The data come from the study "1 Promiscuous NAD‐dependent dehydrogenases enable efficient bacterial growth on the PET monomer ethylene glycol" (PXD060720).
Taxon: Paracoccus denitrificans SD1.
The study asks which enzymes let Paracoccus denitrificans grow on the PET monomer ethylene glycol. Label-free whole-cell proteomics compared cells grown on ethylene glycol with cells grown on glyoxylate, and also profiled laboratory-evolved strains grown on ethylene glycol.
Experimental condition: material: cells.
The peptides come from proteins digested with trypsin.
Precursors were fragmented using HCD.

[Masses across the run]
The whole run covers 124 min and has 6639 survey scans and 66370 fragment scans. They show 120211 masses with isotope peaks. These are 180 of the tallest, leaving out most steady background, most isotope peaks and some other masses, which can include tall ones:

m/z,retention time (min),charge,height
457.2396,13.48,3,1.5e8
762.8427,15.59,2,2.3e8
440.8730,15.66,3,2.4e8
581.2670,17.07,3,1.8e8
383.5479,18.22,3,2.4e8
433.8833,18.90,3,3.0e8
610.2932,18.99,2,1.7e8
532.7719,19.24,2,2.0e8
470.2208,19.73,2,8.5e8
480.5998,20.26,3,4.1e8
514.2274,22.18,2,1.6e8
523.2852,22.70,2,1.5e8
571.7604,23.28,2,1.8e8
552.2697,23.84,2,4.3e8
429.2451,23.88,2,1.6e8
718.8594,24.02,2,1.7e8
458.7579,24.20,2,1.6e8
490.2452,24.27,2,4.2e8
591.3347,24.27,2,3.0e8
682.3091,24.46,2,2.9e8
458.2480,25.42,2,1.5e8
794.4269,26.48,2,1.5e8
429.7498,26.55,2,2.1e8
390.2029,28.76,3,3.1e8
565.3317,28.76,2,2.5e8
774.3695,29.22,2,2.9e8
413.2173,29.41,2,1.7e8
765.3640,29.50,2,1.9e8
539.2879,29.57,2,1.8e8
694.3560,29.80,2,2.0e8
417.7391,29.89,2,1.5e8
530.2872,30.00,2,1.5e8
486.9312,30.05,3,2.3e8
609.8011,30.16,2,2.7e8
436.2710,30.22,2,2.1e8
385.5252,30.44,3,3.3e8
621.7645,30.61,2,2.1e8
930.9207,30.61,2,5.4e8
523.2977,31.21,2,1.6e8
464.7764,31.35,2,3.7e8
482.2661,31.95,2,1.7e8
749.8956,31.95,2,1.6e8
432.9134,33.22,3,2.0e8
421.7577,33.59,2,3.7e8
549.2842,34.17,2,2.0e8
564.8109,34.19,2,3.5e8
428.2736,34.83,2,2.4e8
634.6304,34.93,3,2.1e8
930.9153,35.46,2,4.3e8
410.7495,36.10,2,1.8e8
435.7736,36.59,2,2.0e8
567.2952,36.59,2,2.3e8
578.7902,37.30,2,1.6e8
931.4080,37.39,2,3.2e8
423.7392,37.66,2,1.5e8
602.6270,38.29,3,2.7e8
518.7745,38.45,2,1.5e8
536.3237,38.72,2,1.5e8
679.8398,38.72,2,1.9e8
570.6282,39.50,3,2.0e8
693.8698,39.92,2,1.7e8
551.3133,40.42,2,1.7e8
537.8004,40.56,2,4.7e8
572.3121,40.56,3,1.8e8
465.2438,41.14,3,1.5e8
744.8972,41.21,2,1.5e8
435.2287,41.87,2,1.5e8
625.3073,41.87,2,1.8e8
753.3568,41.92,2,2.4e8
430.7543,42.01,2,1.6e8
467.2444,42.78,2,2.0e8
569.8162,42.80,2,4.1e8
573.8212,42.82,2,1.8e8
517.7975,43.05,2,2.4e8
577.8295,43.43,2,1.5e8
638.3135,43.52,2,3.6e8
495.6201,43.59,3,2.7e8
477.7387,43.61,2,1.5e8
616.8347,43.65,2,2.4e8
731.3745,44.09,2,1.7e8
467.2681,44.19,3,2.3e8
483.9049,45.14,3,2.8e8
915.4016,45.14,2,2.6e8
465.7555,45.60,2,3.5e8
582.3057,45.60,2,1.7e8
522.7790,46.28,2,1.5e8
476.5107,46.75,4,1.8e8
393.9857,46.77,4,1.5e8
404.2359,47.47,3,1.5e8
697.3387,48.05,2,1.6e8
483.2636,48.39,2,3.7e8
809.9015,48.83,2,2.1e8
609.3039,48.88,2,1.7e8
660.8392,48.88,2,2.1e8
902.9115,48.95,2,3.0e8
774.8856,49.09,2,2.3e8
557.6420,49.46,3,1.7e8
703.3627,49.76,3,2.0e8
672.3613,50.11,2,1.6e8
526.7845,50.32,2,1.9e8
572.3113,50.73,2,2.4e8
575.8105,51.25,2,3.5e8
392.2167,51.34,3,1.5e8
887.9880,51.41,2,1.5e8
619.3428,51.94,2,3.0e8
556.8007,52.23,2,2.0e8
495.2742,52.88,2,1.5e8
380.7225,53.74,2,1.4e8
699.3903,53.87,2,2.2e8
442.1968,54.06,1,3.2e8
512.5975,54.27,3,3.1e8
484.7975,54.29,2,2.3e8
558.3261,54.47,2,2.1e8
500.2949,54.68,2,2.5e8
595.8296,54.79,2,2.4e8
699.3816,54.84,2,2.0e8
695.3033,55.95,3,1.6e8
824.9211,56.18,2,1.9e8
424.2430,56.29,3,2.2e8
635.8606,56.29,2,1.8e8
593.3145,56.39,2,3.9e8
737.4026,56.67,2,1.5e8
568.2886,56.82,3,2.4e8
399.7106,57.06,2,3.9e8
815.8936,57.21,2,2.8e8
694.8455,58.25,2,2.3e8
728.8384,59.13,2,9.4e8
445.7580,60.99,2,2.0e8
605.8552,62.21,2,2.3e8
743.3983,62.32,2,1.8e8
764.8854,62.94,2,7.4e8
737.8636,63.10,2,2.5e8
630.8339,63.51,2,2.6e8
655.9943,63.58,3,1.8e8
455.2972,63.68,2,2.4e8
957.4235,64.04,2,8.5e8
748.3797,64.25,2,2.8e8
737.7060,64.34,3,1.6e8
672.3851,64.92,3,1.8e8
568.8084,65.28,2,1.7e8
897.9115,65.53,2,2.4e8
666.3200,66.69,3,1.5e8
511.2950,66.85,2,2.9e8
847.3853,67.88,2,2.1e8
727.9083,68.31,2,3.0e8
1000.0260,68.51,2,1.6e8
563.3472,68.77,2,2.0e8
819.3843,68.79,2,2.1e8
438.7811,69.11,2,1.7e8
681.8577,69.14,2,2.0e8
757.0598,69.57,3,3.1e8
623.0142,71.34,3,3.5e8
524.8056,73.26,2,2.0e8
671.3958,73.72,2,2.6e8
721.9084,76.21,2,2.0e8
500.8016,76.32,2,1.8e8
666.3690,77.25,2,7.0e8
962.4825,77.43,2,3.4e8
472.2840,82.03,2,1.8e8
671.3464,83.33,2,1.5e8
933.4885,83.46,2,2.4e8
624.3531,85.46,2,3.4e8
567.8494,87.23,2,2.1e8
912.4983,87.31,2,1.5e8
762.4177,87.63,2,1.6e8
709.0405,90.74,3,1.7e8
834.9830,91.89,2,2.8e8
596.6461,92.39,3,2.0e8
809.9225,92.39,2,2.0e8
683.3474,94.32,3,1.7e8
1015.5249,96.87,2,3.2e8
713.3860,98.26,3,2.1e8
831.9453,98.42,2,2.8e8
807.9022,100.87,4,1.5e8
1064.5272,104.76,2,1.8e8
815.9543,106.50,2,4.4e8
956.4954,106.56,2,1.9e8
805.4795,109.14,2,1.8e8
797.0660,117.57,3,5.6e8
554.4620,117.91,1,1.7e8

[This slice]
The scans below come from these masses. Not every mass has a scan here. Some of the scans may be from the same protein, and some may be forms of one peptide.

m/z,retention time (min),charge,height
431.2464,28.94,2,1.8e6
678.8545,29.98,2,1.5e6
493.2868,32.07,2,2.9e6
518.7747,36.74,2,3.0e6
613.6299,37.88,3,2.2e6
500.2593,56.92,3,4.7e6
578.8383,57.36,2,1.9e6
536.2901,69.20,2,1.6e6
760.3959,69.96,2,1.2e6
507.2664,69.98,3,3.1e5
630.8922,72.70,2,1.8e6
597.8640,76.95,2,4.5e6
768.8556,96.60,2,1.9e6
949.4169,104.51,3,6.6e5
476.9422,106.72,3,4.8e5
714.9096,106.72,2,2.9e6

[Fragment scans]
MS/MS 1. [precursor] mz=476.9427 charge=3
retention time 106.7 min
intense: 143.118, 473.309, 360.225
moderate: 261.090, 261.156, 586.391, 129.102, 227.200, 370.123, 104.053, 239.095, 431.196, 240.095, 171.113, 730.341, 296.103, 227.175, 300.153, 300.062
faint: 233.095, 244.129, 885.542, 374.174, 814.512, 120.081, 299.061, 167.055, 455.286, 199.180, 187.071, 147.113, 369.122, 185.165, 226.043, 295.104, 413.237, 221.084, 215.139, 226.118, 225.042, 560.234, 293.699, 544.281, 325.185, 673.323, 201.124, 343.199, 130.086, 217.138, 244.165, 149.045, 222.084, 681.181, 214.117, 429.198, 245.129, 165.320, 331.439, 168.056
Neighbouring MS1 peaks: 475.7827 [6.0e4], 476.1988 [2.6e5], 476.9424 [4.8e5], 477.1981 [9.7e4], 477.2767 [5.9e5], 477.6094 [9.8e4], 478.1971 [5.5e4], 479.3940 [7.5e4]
Explained peaks: 147.113 y1; 261.156 y2; 360.225 y3; 473.309 y4; 586.391 y5; 293.699 y5++; 814.512 y7; 885.542 y8; 171.113 b2; 431.196 b4; 544.281 b5; 730.341 b7; 129.102 y1-H2O; 130.086 y1-NH3; 244.129 y2-NH3; 343.199 y3-NH3; 143.118 a2; 187.071 internal-AD; 199.180 internal-II-CO; 214.117 internal-VN; 227.175 internal-II; 233.095 internal-ME-CO; 261.090 internal-ME; 300.153 internal-IAD; 374.174 internal-IME; 413.237 internal-IADI; 429.198 internal-EIAD; 455.286 internal-DIIL; 104.053 imm M
Assignment: GIMEIADIILVNK
Confidence in the match: very strong

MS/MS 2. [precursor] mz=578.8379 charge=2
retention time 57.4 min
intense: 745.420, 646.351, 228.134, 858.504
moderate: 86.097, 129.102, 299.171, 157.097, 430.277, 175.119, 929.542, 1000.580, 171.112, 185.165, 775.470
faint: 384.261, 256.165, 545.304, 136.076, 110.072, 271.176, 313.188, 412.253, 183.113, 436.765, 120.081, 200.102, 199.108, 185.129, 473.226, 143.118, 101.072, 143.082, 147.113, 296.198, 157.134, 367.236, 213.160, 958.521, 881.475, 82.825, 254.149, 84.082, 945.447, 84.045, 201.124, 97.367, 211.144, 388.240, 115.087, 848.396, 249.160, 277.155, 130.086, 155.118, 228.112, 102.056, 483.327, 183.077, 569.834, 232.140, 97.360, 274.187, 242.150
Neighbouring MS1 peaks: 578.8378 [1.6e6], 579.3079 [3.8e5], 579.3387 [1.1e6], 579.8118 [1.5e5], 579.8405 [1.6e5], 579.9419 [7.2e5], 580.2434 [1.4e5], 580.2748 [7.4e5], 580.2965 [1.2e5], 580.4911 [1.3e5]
Explained peaks: 175.119 y1; 274.187 y2; 430.277 y4; 545.304 y5; 646.351 y6; 745.420 y7; 858.504 y8; 929.542 y9; 1000.580 y10; 157.097 b2; 228.134 b3; 299.171 b4; 412.253 b5; 129.102 a2; 271.176 a4; 384.261 a5; 569.834 parent-H2O++; 115.087 internal-AA-CO; 143.082 internal-AA; 143.118 internal-VA-CO; 157.134 internal-AL-CO; 171.112 internal-VA; 183.113 internal-VT-H2O; 185.129 internal-AL; 185.165 internal-LV-CO; 201.124 internal-VT; 213.160 internal-LV; 242.150 internal-VAA; 256.165 internal-AAL; 86.097 imm L/I
Assignment: GVAALVTDGVVR
Confidence in the match: very strong

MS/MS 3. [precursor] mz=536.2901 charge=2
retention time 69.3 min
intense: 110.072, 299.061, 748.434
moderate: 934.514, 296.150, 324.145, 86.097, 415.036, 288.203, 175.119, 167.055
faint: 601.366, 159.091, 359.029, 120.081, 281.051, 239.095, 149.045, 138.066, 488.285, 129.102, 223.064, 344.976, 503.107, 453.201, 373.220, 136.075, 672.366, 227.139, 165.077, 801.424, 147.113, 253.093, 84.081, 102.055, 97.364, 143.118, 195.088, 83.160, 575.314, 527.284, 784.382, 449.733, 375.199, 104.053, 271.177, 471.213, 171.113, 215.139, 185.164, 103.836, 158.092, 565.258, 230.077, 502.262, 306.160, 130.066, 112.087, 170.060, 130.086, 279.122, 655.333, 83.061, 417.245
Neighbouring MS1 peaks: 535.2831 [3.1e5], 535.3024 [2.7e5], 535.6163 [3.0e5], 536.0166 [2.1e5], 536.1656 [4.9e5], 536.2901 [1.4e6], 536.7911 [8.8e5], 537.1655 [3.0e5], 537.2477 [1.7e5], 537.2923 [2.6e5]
Explained peaks: 175.119 y1; 288.203 y2; 417.245 y3; 488.285 y4; 601.366 y5; 748.434 y6; 934.514 y7; 324.145 b2; 471.213 b3; 655.333 b5; 784.382 b6; 158.092 y1-NH3; 271.177 y2-NH3; 453.201 b3-H2O; 296.150 a2; 527.284 parent-H2O++; 86.097 imm L/I; 102.055 imm E; 110.072 imm H; 112.087 imm R-NH3; 120.081 imm F; 159.091 imm W
Assignment: HWFLAELR
Confidence in the match: very strong

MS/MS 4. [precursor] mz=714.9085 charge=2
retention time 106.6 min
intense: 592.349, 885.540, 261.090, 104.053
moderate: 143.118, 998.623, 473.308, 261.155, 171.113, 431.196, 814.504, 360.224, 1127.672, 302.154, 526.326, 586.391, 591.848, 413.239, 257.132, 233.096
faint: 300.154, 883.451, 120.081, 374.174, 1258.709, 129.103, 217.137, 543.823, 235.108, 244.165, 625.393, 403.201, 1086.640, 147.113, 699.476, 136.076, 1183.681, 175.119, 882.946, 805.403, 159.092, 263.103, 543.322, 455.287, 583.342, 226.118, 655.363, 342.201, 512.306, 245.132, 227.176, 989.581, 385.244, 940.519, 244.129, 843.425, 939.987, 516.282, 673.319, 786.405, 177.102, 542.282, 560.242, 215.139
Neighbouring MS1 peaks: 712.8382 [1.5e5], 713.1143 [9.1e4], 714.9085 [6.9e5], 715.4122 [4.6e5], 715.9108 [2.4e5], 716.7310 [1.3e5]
The same neutral mass as scan 1, in a different charge state and at about the same time. The peaks in common include that scan's b4, y1, y2, y3, y4, y5, y7 and y8.
Explained peaks: 147.113 y1; 261.155 y2; 360.224 y3; 473.308 y4; 586.391 y5; 699.476 y6; 814.504 y7; 885.540 y8; 998.623 y9; 1127.672 y10; 1258.709 y11; 171.113 b2; 302.154 b3; 431.196 b4; 843.425 b8; 129.103 y1-H2O; 244.129 y2-NH3; 143.118 a2; 403.201 a4; 217.137 internal-IM-CO; 227.176 internal-II; 233.096 internal-ME-CO; 245.132 internal-IM; 261.090 internal-ME; 300.154 internal-IAD; 342.201 internal-DII; 374.174 internal-IME; 413.239 internal-IADI; 455.287 internal-DIIL; 104.053 imm M
Assignment: GIMEIADIILVNK
Confidence in the match: very strong

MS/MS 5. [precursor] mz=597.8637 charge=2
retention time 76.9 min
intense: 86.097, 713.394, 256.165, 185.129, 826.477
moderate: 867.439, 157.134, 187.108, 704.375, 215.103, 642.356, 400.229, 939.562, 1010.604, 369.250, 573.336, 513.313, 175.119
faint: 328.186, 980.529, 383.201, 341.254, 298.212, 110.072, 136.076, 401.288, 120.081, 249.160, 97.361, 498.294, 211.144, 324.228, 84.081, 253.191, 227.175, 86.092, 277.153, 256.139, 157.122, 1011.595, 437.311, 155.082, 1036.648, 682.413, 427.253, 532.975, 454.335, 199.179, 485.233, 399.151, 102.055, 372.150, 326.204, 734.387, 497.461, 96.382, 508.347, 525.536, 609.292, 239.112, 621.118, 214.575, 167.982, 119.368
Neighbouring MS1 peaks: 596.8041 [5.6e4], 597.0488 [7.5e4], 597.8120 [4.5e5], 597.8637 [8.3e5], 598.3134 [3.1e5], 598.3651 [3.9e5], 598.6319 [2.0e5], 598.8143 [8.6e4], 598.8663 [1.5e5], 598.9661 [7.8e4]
Explained peaks: 175.119 y1; 400.229 y3; 513.313 y4; 642.356 y5; 713.394 y6; 826.477 y7; 939.562 y8; 1010.604 y9; 185.129 b2; 256.165 b3; 369.250 b4; 682.413 b7; 383.201 y3-NH3; 157.134 a2; 341.254 a4; 199.179 internal-LL-CO; 211.144 internal-LP; 227.175 internal-LL; 298.212 internal-LAL; 427.253 internal-LLAE; 86.097 imm L/I; 102.055 imm E
Assignment: ALALLAELPQR
Confidence in the match: very strong
Probable co-eluting peptide: DVIYMGDILR, 2+, precursor 597.81. Ions: 215.103 b2; 328.186 b3; 401.288 y3; 573.336 y5; 704.375 y6; 867.439 y7; 980.529 y8

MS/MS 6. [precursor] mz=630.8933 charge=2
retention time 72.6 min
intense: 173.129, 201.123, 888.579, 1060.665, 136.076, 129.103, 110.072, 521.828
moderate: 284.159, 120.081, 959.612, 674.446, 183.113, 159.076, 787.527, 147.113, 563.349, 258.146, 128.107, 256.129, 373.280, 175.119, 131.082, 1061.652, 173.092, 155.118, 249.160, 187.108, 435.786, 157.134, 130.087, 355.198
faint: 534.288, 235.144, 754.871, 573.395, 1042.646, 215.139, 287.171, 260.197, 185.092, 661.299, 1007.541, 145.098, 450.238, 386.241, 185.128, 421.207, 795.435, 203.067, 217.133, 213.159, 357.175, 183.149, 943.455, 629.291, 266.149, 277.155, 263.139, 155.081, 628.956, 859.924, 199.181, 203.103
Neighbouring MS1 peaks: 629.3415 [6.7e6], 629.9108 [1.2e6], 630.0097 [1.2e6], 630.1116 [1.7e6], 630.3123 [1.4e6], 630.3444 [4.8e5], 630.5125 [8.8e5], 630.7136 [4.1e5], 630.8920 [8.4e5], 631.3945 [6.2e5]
Explained peaks: 147.113 y1; 260.197 y2; 373.280 y3; 573.395 y5; 674.446 y6; 787.527 y7; 888.579 y8; 959.612 y9; 1060.665 y10; 201.123 b2; 129.103 y1-H2O; 130.087 y1-NH3; 435.786 y8-H2O++; 1042.646 y10-H2O; 521.828 y10-H2O++; 183.113 b2-H2O; 284.159 b3-H2O; 355.198 b4-H2O; 173.129 a2; 145.098 internal-TA-CO; 155.081 internal-TA-H2O; 173.092 internal-TA; 185.092 internal-TT-H2O; 203.103 internal-TT; 213.159 internal-VL; 215.139 internal-TL
Assignment: VTTATLTTVLLK
Confidence in the match: very strong

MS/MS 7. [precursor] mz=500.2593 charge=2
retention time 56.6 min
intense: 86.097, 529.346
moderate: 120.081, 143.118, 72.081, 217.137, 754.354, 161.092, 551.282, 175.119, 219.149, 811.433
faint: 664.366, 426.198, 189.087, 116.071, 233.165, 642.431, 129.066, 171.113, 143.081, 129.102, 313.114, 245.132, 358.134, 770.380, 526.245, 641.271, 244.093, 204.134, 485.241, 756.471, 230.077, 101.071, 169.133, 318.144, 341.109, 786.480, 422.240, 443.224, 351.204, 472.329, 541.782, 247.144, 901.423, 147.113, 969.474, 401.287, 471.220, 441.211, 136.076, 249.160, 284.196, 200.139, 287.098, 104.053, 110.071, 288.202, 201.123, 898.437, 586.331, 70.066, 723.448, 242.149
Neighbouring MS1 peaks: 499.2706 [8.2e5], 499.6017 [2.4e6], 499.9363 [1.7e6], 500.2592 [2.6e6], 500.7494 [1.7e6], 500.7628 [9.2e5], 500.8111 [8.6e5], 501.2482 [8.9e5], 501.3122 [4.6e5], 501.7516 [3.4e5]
Explained peaks: 147.113 y1; 204.134 y2; 351.204 y3; 422.240 y4; 551.282 y5; 664.366 y6; 811.433 y7; 189.087 b2; 129.102 y1-H2O; 318.144 b3-H2O; 161.092 a2; 86.097 imm L/I; 120.081 imm F
Assignment: STFIEAFGK
Confidence in the match: very strong
Probable co-eluting peptide: VFLDYMGR, 2+, precursor 500.75. Ions: 175.119 y1; 247.144 b2; 526.245 y4; 641.271 y5; 754.354 y6; 901.423 y7

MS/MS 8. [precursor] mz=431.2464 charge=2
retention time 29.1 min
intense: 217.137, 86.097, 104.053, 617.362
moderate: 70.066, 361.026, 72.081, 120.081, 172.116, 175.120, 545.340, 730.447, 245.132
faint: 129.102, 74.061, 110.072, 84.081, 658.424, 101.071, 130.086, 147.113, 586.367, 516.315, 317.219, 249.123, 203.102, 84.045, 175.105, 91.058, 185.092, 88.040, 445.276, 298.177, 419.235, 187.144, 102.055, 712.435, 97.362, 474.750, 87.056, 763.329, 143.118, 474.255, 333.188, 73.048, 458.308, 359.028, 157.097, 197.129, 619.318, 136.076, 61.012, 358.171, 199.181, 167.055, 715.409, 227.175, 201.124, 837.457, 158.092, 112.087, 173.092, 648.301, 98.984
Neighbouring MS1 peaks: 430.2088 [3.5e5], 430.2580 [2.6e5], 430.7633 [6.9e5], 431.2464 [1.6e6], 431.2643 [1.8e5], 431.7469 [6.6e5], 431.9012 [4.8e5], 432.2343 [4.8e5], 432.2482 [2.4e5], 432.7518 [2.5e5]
Explained peaks: 147.113 y1; 317.219 y3; 445.276 y4; 516.315 y5; 617.362 y6; 730.447 y7; 245.132 b2; 129.102 y1-H2O; 130.086 y1-NH3; 712.435 y7-H2O; 217.137 a2; 173.092 internal-TA; 358.171 internal-TAQG; 74.061 imm T; 84.045 imm Q-NH3; 84.081 imm K-NH3; 86.097 imm L/I; 101.071 imm Q; 104.053 imm M
Assignment: MLTAQGLK
Confidence in the match: very strong

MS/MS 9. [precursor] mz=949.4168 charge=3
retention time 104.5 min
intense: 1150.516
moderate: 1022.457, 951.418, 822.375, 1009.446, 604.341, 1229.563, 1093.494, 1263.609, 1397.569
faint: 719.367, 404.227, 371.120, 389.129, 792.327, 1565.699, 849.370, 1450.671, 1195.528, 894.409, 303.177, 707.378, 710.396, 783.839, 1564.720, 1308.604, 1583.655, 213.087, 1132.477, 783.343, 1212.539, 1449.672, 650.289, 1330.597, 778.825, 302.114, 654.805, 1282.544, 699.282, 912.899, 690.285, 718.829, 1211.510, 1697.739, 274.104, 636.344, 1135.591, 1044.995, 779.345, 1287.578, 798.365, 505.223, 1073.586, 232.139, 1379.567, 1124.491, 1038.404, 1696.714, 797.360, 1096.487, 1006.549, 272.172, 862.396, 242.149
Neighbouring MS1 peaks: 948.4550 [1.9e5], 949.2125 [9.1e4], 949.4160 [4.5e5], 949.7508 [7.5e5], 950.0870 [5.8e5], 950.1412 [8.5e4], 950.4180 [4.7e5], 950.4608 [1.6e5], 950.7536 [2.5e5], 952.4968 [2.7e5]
Explained peaks: 232.139 y2; 303.177 y3; 404.227 y4; 604.341 y6; 719.367 y7; 822.375 y8; 951.418 y9; 1022.457 y10; 1093.494 y11; 1150.516 y12; 1263.609 y13; 1449.672 y14; 1564.720 y15; 1229.563 y24++; 1330.597 y26++; 274.104 b3; 389.129 b4; 1038.404 b11; 1282.544 b13; 1397.569 b14; 699.282 b14++; 1583.655 b15; 792.327 b15++; 1696.714 b16; 912.899 b18++; 371.120 b4-H2O; 1379.567 b14-H2O; 690.285 b14-H2O++; 213.087 internal-DP; 242.149 internal-LGA; 302.114 internal-DW; 1450.671 y14 M+1
Assignment: GESDPDSAAAHMLDWLGAAECDSLTAGR
Confidence in the match: strong

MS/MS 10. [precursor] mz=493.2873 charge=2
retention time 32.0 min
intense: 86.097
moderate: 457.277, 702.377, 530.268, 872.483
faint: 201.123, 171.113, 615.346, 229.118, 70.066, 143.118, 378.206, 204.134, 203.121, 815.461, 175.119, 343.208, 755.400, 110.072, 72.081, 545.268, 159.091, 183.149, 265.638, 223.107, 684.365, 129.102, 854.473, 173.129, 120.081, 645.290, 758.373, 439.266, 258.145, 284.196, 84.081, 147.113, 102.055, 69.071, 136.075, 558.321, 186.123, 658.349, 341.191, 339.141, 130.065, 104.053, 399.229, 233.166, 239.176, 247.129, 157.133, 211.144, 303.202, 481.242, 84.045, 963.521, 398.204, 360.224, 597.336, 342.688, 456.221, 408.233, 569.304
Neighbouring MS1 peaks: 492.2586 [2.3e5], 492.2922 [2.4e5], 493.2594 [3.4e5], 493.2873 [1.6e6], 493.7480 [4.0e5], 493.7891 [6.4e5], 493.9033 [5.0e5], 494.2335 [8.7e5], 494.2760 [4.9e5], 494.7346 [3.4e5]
Explained peaks: 147.113 y1; 204.134 y2; 303.202 y3; 360.224 y4; 457.277 y5; 558.321 y6; 615.346 y7; 702.377 y8; 815.461 y9; 408.233 y9++; 872.483 y10; 171.113 b2; 284.196 b3; 129.102 y1-H2O; 186.123 y2-H2O; 597.336 y7-H2O; 684.365 y8-H2O; 342.688 y8-H2O++; 399.229 y9-H2O++; 854.473 y10-H2O; 143.118 a2; 173.129 internal-LS-CO; 201.123 internal-LS; 258.145 internal-GLS; 70.066 imm P; 72.081 imm V; 84.081 imm K-NH3; 86.097 imm L/I
Assignment: IGLSGTPGVGK
Confidence in the match: very strong
Probable co-eluting peptide: MVPLSDPAR, 2+, precursor 493.26. Ions: 175.119 y1; 343.208 y3; 545.268 y5; 658.349 y6; 755.400 y7

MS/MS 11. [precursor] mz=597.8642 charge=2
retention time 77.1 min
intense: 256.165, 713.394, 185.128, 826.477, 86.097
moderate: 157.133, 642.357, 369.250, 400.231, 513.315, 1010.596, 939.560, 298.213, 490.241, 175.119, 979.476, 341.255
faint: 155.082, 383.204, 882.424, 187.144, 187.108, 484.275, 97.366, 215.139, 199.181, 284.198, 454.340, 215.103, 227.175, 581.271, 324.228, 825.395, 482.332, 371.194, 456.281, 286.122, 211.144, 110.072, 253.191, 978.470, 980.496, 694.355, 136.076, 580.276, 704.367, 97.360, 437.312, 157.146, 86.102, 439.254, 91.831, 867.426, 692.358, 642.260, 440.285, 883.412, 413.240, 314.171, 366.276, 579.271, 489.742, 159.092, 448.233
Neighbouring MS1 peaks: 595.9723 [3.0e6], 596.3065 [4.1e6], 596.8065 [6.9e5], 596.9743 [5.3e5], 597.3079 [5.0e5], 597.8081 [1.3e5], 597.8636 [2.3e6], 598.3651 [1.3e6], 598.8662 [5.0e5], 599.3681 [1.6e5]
The same precursor as scan 5 and at about the same time. Recurring here: that scan's y1, y3, y4, y5, y6, y7, y8 and y9.
Explained peaks: 175.119 y1; 400.231 y3; 513.315 y4; 642.357 y5; 713.394 y6; 826.477 y7; 939.560 y8; 1010.596 y9; 185.128 b2; 256.165 b3; 369.250 b4; 482.332 b5; 383.204 y3-NH3; 157.133 a2; 341.255 a4; 454.340 a5; 199.181 internal-LL-CO; 211.144 internal-LP; 227.175 internal-LL; 298.213 internal-LAL; 314.171 internal-LAE; 86.097 imm L/I
Assignment: ALALLAELPQR
Confidence in the match: very strong

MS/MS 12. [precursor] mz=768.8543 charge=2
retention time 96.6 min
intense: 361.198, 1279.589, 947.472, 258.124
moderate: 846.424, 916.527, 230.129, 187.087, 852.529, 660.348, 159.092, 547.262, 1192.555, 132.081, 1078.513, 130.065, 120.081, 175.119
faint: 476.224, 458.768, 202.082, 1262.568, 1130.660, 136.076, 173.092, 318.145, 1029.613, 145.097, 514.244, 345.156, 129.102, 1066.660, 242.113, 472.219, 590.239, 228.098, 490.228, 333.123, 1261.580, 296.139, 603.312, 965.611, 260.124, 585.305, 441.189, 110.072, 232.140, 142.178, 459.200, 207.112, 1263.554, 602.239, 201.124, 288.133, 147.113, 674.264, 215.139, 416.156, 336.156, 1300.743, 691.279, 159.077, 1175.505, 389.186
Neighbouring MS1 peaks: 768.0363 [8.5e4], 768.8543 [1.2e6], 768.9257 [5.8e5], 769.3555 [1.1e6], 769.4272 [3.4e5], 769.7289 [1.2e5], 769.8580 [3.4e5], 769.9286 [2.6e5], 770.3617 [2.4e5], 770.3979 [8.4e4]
Explained peaks: 175.119 y1; 361.198 y2; 476.224 y3; 547.262 y4; 660.348 y5; 846.424 y6; 947.472 y7; 1078.513 y8; 1192.555 y9; 1279.589 y10; 258.124 b2; 345.156 b3; 459.200 b4; 590.239 b5; 1261.580 y10-H2O; 1262.568 y10-NH3; 441.189 b4-H2O; 674.264 b6-NH3; 230.129 a2; 202.082 internal-SN; 288.133 internal-TW; 333.123 internal-SNM; 159.092 imm W
Assignment: AWSNMTWLADWR
Confidence in the match: very strong

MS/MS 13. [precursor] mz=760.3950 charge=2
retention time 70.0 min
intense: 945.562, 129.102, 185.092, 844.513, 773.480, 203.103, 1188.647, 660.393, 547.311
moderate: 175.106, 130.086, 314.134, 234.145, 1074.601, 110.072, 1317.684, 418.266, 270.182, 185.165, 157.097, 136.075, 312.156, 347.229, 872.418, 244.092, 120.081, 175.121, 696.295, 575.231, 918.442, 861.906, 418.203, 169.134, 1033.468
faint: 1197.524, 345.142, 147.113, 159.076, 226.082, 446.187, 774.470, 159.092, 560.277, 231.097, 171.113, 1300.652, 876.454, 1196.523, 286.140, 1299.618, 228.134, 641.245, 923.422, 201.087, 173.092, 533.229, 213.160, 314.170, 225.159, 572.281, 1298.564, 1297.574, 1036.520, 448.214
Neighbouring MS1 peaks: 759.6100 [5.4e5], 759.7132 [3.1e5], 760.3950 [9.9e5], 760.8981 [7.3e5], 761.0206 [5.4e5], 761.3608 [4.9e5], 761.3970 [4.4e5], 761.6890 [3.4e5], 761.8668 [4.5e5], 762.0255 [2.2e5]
Explained peaks: 147.113 y1; 234.145 y2; 347.229 y3; 418.266 y4; 547.311 y5; 660.393 y6; 773.480 y7; 844.513 y8; 945.562 y9; 1074.601 y10; 1188.647 y11; 1317.684 y12; 203.103 b2; 446.187 b4; 575.231 b5; 129.102 y1-H2O; 130.086 y1-NH3; 1300.652 y12-NH3; 185.092 b2-H2O; 314.134 b3-H2O; 175.106 a2; 173.092 internal-TA; 201.087 internal-EA; 226.082 internal-EN-H2O; 231.097 internal-TE; 244.092 internal-EN; 314.170 internal-IEA; 345.142 internal-TEN
Assignment: TTENETALIEALSK
Confidence in the match: very strong

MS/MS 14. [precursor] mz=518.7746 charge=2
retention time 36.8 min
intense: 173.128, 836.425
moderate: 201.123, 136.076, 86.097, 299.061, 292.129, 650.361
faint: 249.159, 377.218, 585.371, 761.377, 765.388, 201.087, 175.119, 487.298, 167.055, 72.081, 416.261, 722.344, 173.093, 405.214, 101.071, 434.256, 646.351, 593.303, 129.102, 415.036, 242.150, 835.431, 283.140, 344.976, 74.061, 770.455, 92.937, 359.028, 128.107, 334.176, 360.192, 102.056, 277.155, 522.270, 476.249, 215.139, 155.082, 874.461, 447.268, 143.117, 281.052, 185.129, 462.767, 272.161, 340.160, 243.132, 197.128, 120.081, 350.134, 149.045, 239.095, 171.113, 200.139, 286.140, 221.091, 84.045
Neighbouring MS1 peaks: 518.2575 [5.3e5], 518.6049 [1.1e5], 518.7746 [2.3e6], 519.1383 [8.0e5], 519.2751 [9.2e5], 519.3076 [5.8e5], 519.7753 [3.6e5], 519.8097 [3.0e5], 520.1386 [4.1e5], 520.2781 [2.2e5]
Explained peaks: 175.119 y1; 416.261 y4; 487.298 y5; 650.361 y6; 765.388 y7; 836.425 y8; 201.123 b2; 272.161 b3; 74.061 a1; 173.128 a2; 143.117 internal-VA-CO; 171.113 internal-VA; 185.129 internal-AL; 242.150 internal-GAL; 286.140 internal-VAD; 292.129 internal-YAG; 350.134 internal-ADY; 72.081 imm V; 86.097 imm L/I; 136.076 imm Y
Assignment: TVADYAGALR
Confidence in the match: very strong
Probable co-eluting peptide: YLDGLTAER, 2+, precursor 519.27. Ions: 277.155 b2; 476.249 y4; 646.351 y6; 761.377 y7; 874.461 y8

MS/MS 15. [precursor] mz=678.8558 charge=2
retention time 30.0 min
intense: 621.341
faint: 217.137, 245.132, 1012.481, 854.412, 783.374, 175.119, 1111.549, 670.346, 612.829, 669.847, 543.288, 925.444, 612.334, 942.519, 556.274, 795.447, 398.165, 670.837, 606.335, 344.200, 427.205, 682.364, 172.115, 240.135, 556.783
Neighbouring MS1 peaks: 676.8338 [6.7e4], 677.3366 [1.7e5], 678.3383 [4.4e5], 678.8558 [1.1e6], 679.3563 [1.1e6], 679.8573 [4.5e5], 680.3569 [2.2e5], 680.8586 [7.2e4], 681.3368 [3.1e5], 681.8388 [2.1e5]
Explained peaks: 175.119 y1; 543.288 y5; 621.341 y11++; 398.165 b4; 682.364 y6-NH3; 795.447 y7-NH3; 942.519 y8-NH3; 612.334 y11-H2O++; 612.829 y11-NH3++; 669.847 parent-H2O++; 670.346 parent-NH3++
Assignment: DPNAFIRPSPSR
Confidence in the match: strong

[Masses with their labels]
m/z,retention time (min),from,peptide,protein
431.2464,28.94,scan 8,MLTAQGLK,LAO/AO transport system ATPase (A1B4S4)
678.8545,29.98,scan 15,DPNAFIRPSPSR,LAO/AO transport system ATPase (A1B4S4)
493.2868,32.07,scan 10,IGLSGTPGVGK,LAO/AO transport system ATPase (A1B4S4)
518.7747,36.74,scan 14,TVADYAGALR,LAO/AO transport system ATPase (A1B4S4)
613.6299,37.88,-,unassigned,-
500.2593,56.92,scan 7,STFIEAFGK,LAO/AO transport system ATPase (A1B4S4)
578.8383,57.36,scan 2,GVAALVTDGVVR,Dimethylmenaquinone methyltransferase (A1B7J5)
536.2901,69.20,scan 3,HWFLAELR,LAO/AO transport system ATPase (A1B4S4)
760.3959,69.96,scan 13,TTENETALIEALSK,Dimethylmenaquinone methyltransferase (A1B7J5)
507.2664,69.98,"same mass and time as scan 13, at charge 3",TTENETALIEALSK,Dimethylmenaquinone methyltransferase (A1B7J5)
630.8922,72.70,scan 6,VTTATLTTVLLK,Dimethylmenaquinone methyltransferase (A1B7J5)
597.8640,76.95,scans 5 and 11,ALALLAELPQR,LAO/AO transport system ATPase (A1B4S4)
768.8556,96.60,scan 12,AWSNMTWLADWR,LAO/AO transport system ATPase (A1B4S4)
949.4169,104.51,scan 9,GESDPDSAAAHMLDWLGAAECDSLTAGR,LAO/AO transport system ATPase (A1B4S4)
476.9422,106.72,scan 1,GIMEIADIILVNK,LAO/AO transport system ATPase (A1B4S4)
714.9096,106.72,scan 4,GIMEIADIILVNK,LAO/AO transport system ATPase (A1B4S4)

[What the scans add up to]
- Scans 1, 3, 4, 5, 7, 8, 9, 10, 11, 12, 14 and 15: 10 peptides of LAO/AO transport system ATPase (Pden_2431, A1B4S4). These scans cover residues 34-44, 49-76, 106-117, 181-193, 205-214, 243-254, 270-277 and 303-330 of its 337 residues.
- Scans 2, 6 and 13: 3 peptides of Dimethylmenaquinone methyltransferase (Pden_3418, A1B7J5). These scans cover residues 2-27 and 114-125 of its 237 residues.